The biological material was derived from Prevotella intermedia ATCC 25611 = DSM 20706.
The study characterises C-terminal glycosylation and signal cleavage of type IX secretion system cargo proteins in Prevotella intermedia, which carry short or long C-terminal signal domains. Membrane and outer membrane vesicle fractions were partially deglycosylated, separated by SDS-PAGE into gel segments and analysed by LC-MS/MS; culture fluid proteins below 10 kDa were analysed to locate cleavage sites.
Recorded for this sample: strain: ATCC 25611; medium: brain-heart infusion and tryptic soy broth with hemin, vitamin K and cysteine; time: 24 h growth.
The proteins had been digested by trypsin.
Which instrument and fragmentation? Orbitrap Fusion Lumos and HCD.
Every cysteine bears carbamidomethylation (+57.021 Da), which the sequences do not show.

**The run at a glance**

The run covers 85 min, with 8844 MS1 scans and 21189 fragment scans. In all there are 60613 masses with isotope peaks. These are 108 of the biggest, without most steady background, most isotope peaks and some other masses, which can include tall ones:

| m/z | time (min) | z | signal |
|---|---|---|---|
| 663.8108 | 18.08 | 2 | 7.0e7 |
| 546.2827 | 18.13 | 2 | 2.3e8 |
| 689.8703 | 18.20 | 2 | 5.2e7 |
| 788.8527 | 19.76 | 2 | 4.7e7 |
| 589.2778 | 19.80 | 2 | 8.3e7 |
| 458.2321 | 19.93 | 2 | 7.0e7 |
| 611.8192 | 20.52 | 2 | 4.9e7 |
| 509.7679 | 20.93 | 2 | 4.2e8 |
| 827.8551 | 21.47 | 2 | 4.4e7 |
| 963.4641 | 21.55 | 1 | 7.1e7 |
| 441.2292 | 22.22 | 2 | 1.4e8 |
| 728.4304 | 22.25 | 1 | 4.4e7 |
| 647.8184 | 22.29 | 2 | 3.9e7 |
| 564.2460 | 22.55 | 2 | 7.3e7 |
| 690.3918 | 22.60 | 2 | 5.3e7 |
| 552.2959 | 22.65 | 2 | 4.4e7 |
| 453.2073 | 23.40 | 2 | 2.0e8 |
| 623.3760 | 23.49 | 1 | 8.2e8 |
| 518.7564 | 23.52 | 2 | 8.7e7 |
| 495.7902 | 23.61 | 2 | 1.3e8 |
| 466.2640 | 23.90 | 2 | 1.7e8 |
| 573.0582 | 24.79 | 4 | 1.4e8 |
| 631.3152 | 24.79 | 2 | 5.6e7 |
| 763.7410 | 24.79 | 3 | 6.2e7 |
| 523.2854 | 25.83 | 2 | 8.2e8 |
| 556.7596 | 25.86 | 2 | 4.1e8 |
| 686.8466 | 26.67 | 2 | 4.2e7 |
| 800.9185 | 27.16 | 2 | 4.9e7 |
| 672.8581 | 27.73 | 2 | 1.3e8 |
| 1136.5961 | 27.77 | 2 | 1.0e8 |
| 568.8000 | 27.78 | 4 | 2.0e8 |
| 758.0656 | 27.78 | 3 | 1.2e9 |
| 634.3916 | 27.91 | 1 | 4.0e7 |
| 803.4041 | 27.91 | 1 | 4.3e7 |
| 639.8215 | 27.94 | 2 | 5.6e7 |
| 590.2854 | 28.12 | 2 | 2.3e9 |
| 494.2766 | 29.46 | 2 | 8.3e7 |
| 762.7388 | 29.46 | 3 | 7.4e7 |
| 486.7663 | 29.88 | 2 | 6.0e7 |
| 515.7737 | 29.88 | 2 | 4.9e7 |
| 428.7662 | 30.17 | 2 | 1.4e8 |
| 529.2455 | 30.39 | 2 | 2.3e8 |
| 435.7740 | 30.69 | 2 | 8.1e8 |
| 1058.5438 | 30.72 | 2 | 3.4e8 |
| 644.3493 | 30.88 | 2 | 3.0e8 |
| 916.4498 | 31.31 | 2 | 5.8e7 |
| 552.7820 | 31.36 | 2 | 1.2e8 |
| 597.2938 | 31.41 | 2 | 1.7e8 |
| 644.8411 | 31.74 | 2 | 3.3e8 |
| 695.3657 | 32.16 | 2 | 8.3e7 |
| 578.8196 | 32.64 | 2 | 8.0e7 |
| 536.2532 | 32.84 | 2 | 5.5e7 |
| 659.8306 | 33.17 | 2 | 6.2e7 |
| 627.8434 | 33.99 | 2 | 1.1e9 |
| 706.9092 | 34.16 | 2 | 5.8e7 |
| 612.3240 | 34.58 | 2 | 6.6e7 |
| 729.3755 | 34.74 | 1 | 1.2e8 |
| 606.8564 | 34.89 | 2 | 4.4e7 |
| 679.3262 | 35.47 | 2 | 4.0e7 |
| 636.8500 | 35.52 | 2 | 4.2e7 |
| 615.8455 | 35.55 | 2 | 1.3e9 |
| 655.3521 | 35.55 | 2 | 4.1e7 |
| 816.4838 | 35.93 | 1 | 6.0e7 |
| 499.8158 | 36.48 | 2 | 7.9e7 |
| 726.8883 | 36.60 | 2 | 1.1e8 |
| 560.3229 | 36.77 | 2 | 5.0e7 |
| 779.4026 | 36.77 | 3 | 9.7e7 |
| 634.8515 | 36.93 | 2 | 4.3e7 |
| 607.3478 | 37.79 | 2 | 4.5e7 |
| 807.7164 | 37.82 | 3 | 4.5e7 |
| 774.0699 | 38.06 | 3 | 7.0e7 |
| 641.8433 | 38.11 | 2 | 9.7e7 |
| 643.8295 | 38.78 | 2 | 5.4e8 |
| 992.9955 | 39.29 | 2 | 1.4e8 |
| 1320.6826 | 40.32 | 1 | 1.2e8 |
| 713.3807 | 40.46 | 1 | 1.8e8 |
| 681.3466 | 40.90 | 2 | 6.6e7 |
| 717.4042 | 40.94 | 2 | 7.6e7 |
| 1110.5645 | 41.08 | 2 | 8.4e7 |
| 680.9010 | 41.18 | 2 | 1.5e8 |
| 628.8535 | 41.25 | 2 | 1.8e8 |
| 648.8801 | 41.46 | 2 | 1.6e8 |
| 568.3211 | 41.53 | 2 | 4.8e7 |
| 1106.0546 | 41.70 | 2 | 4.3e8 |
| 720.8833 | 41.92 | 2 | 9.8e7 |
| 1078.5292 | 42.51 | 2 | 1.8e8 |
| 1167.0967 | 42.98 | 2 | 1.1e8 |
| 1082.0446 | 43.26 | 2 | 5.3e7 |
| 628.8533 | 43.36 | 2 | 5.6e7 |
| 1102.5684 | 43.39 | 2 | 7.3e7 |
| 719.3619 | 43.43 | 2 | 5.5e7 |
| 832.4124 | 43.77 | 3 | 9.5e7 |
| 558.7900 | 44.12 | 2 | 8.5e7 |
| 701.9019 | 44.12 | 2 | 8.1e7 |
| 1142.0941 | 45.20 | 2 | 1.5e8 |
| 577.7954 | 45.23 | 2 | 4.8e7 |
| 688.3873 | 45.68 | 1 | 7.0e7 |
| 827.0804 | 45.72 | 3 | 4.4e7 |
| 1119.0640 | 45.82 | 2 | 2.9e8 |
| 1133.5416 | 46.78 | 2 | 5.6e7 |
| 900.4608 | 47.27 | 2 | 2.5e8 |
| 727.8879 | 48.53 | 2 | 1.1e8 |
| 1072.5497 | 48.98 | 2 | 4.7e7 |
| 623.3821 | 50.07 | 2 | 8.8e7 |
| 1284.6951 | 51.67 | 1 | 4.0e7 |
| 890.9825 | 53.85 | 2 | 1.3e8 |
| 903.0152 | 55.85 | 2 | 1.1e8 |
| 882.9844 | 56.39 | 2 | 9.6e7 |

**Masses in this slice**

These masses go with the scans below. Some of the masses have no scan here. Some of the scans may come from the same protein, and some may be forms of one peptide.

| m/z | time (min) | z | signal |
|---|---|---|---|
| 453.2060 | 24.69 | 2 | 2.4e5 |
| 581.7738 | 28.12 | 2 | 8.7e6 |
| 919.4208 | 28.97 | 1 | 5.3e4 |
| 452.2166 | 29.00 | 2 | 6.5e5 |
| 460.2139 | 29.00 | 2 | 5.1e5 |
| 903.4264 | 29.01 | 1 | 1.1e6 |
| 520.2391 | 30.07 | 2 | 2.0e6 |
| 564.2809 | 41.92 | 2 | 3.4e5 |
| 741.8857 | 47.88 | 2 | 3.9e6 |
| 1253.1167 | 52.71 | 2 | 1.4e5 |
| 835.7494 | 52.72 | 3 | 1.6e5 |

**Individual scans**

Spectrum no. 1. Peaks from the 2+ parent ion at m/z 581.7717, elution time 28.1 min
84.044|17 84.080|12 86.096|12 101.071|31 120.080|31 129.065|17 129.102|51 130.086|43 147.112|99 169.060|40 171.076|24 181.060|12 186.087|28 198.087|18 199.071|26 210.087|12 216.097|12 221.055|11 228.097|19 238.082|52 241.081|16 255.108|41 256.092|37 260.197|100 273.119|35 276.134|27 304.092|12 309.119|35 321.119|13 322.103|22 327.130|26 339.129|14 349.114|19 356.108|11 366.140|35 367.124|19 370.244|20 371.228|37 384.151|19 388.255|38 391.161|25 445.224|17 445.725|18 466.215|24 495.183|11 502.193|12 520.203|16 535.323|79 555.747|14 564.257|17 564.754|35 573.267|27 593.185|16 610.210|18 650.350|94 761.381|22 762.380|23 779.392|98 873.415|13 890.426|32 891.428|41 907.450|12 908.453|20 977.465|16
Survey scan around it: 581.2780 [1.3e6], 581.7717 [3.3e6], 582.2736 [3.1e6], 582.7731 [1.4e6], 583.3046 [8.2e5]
Proposed sequence: GQSQ[-17.0265]EDFQLK
Est. probability: 60%
Other contenders: GQ[-17.0265]SQEDFQLK [5%]
Too few site-determining ions to place the modification firmly.
Fragment assignments, assuming the first: 84.044 -> immonium E-H2O | 84.080 -> immonium K-NH3 | 86.096 -> immonium L/I | 101.071 -> immonium Q | 120.080 -> immonium F | 129.102 -> y1-H2O | 130.086 -> y1-NH3 | 147.112 -> y1 | 169.060 -> b2-NH3 | 171.076 -> int. SQ[-17.0265]-CO | 181.060 -> int. SQ[-17.0265]-H2O | 186.087 -> b2 | 198.087 -> int. QS-H2O | 199.071 -> int. SQ[-17.0265] | 216.097 -> int. QS | 241.081 -> int. Q[-17.0265]E | 255.108 -> b3-H2O | 256.092 -> b3-NH3 | 260.197 -> y2 | 273.119 -> b3 | 276.134 -> int. FQ | 309.119 -> int. QSQ[-17.0265]-H2O | 327.130 -> int. QSQ[-17.0265] | 356.108 -> int. Q[-17.0265]ED | 366.140 -> b4-H2O | 367.124 -> b4-NH3 | 370.244 -> y3-H2O | 371.228 -> y3-NH3 | 384.151 -> b4 | 388.255 -> y3 | 391.161 -> int. DFQ | 495.183 -> b5-H2O | 520.203 -> int. EDFQ | 535.323 -> y4 | 610.210 -> b6-H2O | 650.350 -> y5 | 761.381 -> y6-H2O | 779.392 -> y6 | 890.426 -> y7 | 977.465 -> y8

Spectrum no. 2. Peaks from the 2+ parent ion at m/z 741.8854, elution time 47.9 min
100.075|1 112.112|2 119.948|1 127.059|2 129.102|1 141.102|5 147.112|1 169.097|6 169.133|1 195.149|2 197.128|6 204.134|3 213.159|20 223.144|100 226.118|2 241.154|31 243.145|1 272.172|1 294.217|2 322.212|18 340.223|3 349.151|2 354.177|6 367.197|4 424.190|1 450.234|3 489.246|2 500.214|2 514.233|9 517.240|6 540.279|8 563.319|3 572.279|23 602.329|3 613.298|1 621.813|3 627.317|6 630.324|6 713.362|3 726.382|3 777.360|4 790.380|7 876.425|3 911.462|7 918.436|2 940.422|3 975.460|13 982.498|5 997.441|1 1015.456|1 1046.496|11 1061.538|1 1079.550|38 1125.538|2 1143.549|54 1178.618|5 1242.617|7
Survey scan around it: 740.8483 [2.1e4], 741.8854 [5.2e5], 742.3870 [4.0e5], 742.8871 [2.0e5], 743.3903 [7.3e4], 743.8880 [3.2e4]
Proposed sequence: [+26.0157]-ITVPAGQYIM[+15.9949]YGK
Est. probability: 80%
Fragment assignments: 112.112 -> a1 | 129.102 -> y1-H2O | 141.102 -> int. PA-CO | 147.112 -> y1 | 169.097 -> int. PA | 169.133 -> int. VP-CO | 197.128 -> int. VP | 204.134 -> y2 | 213.159 -> a2 | 223.144 -> b2-H2O | 226.118 -> int. PAG | 241.154 -> b2 | 322.212 -> b3-H2O | 340.223 -> b3 | 349.151 -> int. GQY | 354.177 -> int. PAGQ | 367.197 -> y3 | 424.190 -> int. YIM[+15.9949] | 450.234 -> y4-CH4SO | 514.233 -> y4 | 517.240 -> int. PAGQY | 540.279 -> y10-CH4SO++ | 563.319 -> y5-CH4SO | 572.279 -> y10++ | 613.298 -> y11-NH3++ | 621.813 -> y11++ | 627.317 -> y5 | 630.324 -> int. PAGQYI | 726.382 -> y6-CH4SO | 790.380 -> y6 | 911.462 -> y8-CH4SO | 918.436 -> y7 | 975.460 -> y8 | 982.498 -> y9-CH4SO | 1046.496 -> y9 | 1079.550 -> y10-CH4SO | 1143.549 -> y10 | 1178.618 -> y11-CH4SO | 1242.617 -> y11

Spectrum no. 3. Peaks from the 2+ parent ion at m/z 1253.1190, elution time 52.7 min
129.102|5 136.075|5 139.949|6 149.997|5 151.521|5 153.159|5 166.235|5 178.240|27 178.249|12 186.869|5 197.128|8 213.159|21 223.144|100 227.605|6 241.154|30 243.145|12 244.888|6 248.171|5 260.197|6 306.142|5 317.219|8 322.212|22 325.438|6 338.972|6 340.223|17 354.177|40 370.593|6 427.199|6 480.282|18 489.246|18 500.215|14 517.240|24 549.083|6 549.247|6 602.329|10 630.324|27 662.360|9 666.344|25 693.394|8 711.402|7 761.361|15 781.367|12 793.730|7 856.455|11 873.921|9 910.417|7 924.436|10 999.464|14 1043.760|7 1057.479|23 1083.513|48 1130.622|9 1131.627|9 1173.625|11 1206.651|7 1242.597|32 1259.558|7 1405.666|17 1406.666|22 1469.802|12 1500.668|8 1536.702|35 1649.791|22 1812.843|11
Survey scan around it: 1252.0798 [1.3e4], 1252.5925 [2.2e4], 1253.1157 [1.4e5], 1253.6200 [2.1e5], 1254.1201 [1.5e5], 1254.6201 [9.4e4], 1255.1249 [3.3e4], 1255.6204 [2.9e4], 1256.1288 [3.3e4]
Proposed sequence: [+26.0157]-ITVPAGQYIMYGKFEDGEYGIK
Est. probability: 85%
Fragment assignments: 129.102 -> y1-H2O | 136.075 -> immonium Y | 197.128 -> int. VP | 213.159 -> a2 | 223.144 -> b2-H2O | 241.154 -> b2 | 260.197 -> y2 | 317.219 -> y3 | 322.212 -> b3-H2O | 340.223 -> b3 | 354.177 -> int. PAGQ | 480.282 -> y4 | 517.240 -> int. PAGQY | 630.324 -> int. PAGQYI | 666.344 -> y6 | 693.394 -> b7 | 781.367 -> y7 | 856.455 -> b8 | 910.417 -> y8 | 999.464 -> y17++ | 1057.479 -> y9 | 1083.513 -> y19++ | 1242.597 -> y11 | 1405.666 -> y12 | 1406.666 -> y12 isotope | 1536.702 -> y13 | 1649.791 -> y14 | 1812.843 -> y15

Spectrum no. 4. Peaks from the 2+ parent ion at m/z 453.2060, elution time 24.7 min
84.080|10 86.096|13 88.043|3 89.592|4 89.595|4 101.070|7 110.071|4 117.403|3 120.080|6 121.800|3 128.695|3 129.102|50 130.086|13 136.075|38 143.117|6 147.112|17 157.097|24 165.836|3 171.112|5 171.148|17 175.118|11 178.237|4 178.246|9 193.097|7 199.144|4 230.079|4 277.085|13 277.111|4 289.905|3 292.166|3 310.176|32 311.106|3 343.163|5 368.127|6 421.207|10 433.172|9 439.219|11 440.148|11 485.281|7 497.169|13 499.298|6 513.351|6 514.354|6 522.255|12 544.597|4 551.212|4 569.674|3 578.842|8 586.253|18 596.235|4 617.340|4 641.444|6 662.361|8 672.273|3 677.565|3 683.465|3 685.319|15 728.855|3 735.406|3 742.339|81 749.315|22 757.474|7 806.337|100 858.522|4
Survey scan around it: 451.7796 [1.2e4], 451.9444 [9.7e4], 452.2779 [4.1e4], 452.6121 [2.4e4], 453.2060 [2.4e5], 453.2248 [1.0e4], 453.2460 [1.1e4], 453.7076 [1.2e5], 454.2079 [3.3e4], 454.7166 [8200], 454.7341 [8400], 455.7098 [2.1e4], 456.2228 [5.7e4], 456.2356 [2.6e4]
Proposed sequence: VGYM[+15.9949]EYK
Est. probability: 99%
Fragment assignments: 84.080 -> immonium K-NH3 | 129.102 -> a2 | 130.086 -> y1-NH3 | 136.075 -> immonium Y | 147.112 -> y1 | 157.097 -> b2 | 277.085 -> int. M[+15.9949]E | 292.166 -> a3 | 310.176 -> y2 | 311.106 -> int. YM[+15.9949] | 368.127 -> int. GYM[+15.9949] | 421.207 -> y3-H2O | 439.219 -> y3 | 440.148 -> int. YM[+15.9949]E | 497.169 -> int. GYM[+15.9949]E | 522.255 -> y4-CH4SO | 586.253 -> y4 | 596.235 -> b5 | 685.319 -> y5-CH4SO | 742.339 -> y6-CH4SO | 749.315 -> y5 | 806.337 -> y6

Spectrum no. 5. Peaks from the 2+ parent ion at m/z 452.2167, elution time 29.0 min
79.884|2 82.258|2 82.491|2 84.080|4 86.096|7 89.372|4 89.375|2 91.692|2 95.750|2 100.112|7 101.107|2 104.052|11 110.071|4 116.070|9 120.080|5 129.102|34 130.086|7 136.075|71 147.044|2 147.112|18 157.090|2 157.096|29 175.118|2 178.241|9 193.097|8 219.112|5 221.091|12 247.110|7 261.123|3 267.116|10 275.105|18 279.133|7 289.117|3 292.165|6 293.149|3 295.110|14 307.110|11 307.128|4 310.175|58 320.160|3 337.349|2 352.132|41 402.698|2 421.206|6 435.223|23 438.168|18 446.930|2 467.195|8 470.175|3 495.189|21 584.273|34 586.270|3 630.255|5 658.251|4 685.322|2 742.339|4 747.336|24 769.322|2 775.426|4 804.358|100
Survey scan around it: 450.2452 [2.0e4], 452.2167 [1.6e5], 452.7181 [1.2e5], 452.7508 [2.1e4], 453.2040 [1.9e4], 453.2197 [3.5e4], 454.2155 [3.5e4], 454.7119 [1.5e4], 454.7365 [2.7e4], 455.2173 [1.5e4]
Against scan 4, this peptide measures about 1.98 Da lighter. Recurring here: that scan's b2, y1 and y2. Moved by the same mass: scan 4's y4 to 584.273, y5 to 747.336, y6 to 804.358.
Proposed sequence: VGYME[+14.0157]YK
Est. probability: 90%
Fragment assignments: 84.080 -> immonium K-NH3 | 101.107 -> immonium K | 104.052 -> immonium M | 129.102 -> a2 | 130.086 -> y1-NH3 | 136.075 -> immonium Y | 147.112 -> y1 | 157.096 -> b2 | 193.097 -> int. GY-CO | 221.091 -> int. GY | 247.110 -> int. ME[+14.0157]-CO | 267.116 -> int. YM-CO | 275.105 -> int. ME[+14.0157] | 279.133 -> int. E[+14.0157]Y-CO | 289.117 -> int. E[+14.0157]Y-H2O | 292.165 -> a3 | 293.149 -> y2-NH3 | 295.110 -> int. YM | 307.128 -> int. E[+14.0157]Y | 310.175 -> y2 | 320.160 -> b3 | 352.132 -> int. GYM | 435.223 -> y3-H2O | 438.168 -> int. YME[+14.0157] | 495.189 -> int. GYME[+14.0157] | 584.273 -> y4 | 747.336 -> y5 | 804.358 -> y6

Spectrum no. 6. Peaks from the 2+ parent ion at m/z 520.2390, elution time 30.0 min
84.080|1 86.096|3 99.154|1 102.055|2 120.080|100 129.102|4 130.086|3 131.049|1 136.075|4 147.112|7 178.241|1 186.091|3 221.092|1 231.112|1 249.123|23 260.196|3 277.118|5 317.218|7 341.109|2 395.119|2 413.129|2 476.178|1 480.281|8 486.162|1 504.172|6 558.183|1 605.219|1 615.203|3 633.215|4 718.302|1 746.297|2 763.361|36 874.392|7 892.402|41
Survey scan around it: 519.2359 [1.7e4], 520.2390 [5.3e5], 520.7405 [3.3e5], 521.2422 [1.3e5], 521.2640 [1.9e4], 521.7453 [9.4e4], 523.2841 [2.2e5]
Against scan 3, the neutral mass is about 1465.76 Da lighter. Recurring here: scan 3's y2, y3 and y4.
Proposed sequence: FED[-18.0106]GEYGIK
Est. probability: 55%
Other contenders: FEDGE[-18.0106]YGIK [35%]
Too few site-determining ions to place the modification firmly.
Fragment assignments, assuming the first: 84.080 -> immonium K-NH3 | 86.096 -> immonium L/I | 102.055 -> immonium E | 120.080 -> immonium F | 129.102 -> y1-H2O | 130.086 -> y1-NH3 | 136.075 -> immonium Y | 147.112 -> y1 | 221.092 -> int. YG | 249.123 -> a2 | 260.196 -> y2 | 277.118 -> b2 | 317.218 -> y3 | 413.129 -> int. ED[-18.0106]GE | 480.281 -> y4 | 763.361 -> y7 | 874.392 -> y8-H2O | 892.402 -> y8

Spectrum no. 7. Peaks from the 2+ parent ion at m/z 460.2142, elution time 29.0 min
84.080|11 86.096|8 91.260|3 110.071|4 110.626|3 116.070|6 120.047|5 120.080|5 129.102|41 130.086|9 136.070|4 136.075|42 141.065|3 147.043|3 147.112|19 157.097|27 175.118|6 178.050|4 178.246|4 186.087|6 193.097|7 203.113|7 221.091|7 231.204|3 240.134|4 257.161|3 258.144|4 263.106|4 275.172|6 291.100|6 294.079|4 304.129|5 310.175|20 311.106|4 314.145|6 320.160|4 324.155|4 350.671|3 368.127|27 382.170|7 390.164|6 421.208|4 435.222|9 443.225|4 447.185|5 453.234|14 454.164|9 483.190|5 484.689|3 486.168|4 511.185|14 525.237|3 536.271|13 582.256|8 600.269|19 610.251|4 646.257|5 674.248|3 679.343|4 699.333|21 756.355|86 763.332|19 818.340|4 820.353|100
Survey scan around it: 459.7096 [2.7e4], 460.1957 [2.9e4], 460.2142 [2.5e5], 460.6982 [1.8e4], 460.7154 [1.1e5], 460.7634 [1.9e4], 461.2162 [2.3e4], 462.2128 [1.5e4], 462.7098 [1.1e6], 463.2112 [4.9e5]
Compared with scan 4, this peptide measures about 14.02 Da heavier. The peaks in common include scan 4's b2, y1 and y2. Moved by the same mass: scan 4's b5 to 610.251, y3 to 453.234, y4 to 600.269, y5 to 763.332, y6 to 820.353.
Proposed sequence: VGYM[+15.9949]E[+14.0157]YK
Est. probability: 90%
Fragment assignments: 84.080 -> immonium K-NH3 | 129.102 -> a2 | 130.086 -> y1-NH3 | 136.075 -> immonium Y | 147.112 -> y1 | 157.097 -> b2 | 193.097 -> int. GY-CO | 221.091 -> int. GY | 263.106 -> int. M[+15.9949]E[+14.0157]-CO | 291.100 -> int. M[+15.9949]E[+14.0157] | 310.175 -> y2 | 311.106 -> int. YM[+15.9949] | 320.160 -> b3 | 368.127 -> int. GYM[+15.9949] | 382.170 -> y5++ | 435.222 -> y3-H2O | 453.234 -> y3 | 454.164 -> int. YM[+15.9949]E[+14.0157] | 511.185 -> int. GYM[+15.9949]E[+14.0157] | 536.271 -> y4-CH4SO | 582.256 -> y4-H2O | 600.269 -> y4 | 610.251 -> b5 | 699.333 -> y5-CH4SO | 756.355 -> y6-CH4SO | 763.332 -> y5 | 820.353 -> y6

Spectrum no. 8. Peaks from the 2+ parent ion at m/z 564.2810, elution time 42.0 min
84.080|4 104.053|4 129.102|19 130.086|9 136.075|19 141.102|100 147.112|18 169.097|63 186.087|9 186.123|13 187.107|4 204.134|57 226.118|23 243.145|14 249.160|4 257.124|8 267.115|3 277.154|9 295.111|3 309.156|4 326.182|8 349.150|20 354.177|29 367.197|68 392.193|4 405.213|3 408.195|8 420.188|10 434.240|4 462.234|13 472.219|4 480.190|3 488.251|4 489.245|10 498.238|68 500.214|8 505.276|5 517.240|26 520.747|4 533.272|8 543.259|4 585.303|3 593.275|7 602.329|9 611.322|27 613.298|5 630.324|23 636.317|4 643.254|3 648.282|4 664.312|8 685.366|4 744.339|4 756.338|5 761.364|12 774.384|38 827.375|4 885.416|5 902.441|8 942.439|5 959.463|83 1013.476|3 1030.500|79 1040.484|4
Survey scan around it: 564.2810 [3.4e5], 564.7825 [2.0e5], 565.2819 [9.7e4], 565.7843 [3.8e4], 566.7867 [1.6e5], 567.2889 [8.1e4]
Proposed sequence: PAGQYIMYGK
Est. probability: 99%
Fragment assignments: 84.080 -> immonium K-NH3 | 104.053 -> immonium M | 129.102 -> y1-H2O | 130.086 -> y1-NH3 | 136.075 -> immonium Y | 141.102 -> a2 | 147.112 -> y1 | 169.097 -> b2 | 186.087 -> int. GQ | 186.123 -> y2-H2O | 187.107 -> y2-NH3 | 204.134 -> y2 | 226.118 -> b3 | 249.160 -> int. YI-CO | 257.124 -> int. AGQ | 267.115 -> int. MY-CO | 277.154 -> int. YI | 295.111 -> int. MY | 326.182 -> a4 | 349.150 -> int. GQY | 354.177 -> b4 | 367.197 -> y3 | 405.213 -> int. QYI | 408.195 -> int. YIM | 420.188 -> int. AGQY | 462.234 -> int. GQYI | 489.245 -> a5 | 498.238 -> y4 | 500.214 -> b5-NH3 | 517.240 -> b5 | 602.329 -> a6 | 611.322 -> y5 | 613.298 -> b6-NH3 | 630.324 -> b6 | 744.339 -> b7-NH3 | 761.364 -> b7 | 774.384 -> y6 | 885.416 -> y7-NH3 | 902.441 -> y7 | 942.439 -> y8-NH3 | 959.463 -> y8 | 1013.476 -> y9-NH3 | 1030.500 -> y9

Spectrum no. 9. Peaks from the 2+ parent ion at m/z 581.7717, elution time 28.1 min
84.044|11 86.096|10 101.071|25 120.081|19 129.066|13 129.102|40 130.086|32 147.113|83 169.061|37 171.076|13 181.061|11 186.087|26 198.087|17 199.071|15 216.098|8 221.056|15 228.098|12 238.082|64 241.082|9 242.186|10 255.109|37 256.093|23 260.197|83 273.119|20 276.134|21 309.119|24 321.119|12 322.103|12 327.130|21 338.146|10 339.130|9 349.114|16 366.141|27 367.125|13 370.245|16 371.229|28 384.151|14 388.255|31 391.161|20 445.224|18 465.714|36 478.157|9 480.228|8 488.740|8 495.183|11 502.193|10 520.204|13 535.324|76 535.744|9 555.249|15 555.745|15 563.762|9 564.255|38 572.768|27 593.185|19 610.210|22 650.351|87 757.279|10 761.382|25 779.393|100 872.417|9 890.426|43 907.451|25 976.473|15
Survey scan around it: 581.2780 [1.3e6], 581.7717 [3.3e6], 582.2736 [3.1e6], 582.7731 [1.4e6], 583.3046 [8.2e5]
Proposed sequence: GQSQ[-17.0265]EDFQLK
Est. probability: 40%
Other contenders: GQ[-17.0265]SQEDFQLK [30%]
Too few site-determining ions to place the modification firmly.
Fragment assignments, assuming the first: 84.044 -> immonium E-H2O | 86.096 -> immonium L/I | 101.071 -> immonium Q | 120.081 -> immonium F | 129.102 -> y1-H2O | 130.086 -> y1-NH3 | 147.113 -> y1 | 169.061 -> b2-NH3 | 171.076 -> int. SQ[-17.0265]-CO | 181.061 -> int. SQ[-17.0265]-H2O | 186.087 -> b2 | 198.087 -> int. QS-H2O | 199.071 -> int. SQ[-17.0265] | 216.098 -> int. QS | 241.082 -> int. Q[-17.0265]E | 242.186 -> y2-H2O | 255.109 -> b3-H2O | 256.093 -> b3-NH3 | 260.197 -> y2 | 273.119 -> b3 | 276.134 -> int. FQ | 309.119 -> int. QSQ[-17.0265]-H2O | 327.130 -> int. QSQ[-17.0265] | 366.141 -> b4-H2O | 367.125 -> b4-NH3 | 370.245 -> y3-H2O | 371.229 -> y3-NH3 | 384.151 -> b4 | 388.255 -> y3 | 391.161 -> int. DFQ | 480.228 -> y8-H2O++ | 495.183 -> b5-H2O | 520.204 -> int. EDFQ | 535.324 -> y4 | 572.768 -> parent-H2O++ | 610.210 -> b6-H2O | 650.351 -> y5 | 757.279 -> b7-H2O | 761.382 -> y6-H2O | 779.393 -> y6 | 872.417 -> y7-H2O | 890.426 -> y7

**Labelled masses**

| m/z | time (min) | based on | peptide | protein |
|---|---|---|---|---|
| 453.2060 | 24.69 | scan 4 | VGYM[+15.9949]EYK | Lipocalin-like domain-containing protein (A0A2A6EC39) |
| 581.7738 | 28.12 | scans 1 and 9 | GQSQ[-17.0265]EDFQLK (uncertain) | Lipocalin-like domain-containing protein (A0A2A6EC39), if the peptide is right |
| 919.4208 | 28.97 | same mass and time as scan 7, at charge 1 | VGYM[+15.9949]E[+14.0157]YK | Lipocalin-like domain-containing protein (A0A2A6EC39) |
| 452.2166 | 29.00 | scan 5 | VGYME[+14.0157]YK | Lipocalin-like domain-containing protein (A0A2A6EC39) |
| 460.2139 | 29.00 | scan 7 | VGYM[+15.9949]E[+14.0157]YK | Lipocalin-like domain-containing protein (A0A2A6EC39) |
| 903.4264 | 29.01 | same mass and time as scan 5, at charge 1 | VGYME[+14.0157]YK | Lipocalin-like domain-containing protein (A0A2A6EC39) |
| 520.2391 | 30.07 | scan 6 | FED[-18.0106]GEYGIK (site uncertain) | Lipocalin-like domain-containing protein (A0A2A6EC39) |
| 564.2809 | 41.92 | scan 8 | PAGQYIMYGK | Lipocalin-like domain-containing protein (A0A2A6EC39) |
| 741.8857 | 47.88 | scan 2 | [+26.0157]-ITVPAGQYIM[+15.9949]YGK (uncertain) | Lipocalin-like domain-containing protein (A0A2A6EC39), if the peptide is right |
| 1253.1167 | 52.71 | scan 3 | [+26.0157]-ITVPAGQYIMYGKFEDGEYGIK | Lipocalin-like domain-containing protein (A0A2A6EC39) |
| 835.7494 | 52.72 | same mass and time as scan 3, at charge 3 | [+26.0157]-ITVPAGQYIMYGKFEDGEYGIK | Lipocalin-like domain-containing protein (A0A2A6EC39) |

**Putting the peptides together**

- Scans 3, 4, 5, 6, 7 and 8: 4 peptides of Lipocalin-like domain-containing protein (CLI71_10670, A0A2A6EC39). These scans cover residues 116-144 of its 262 residues. Scans 1, 2 and 9 may belong here too.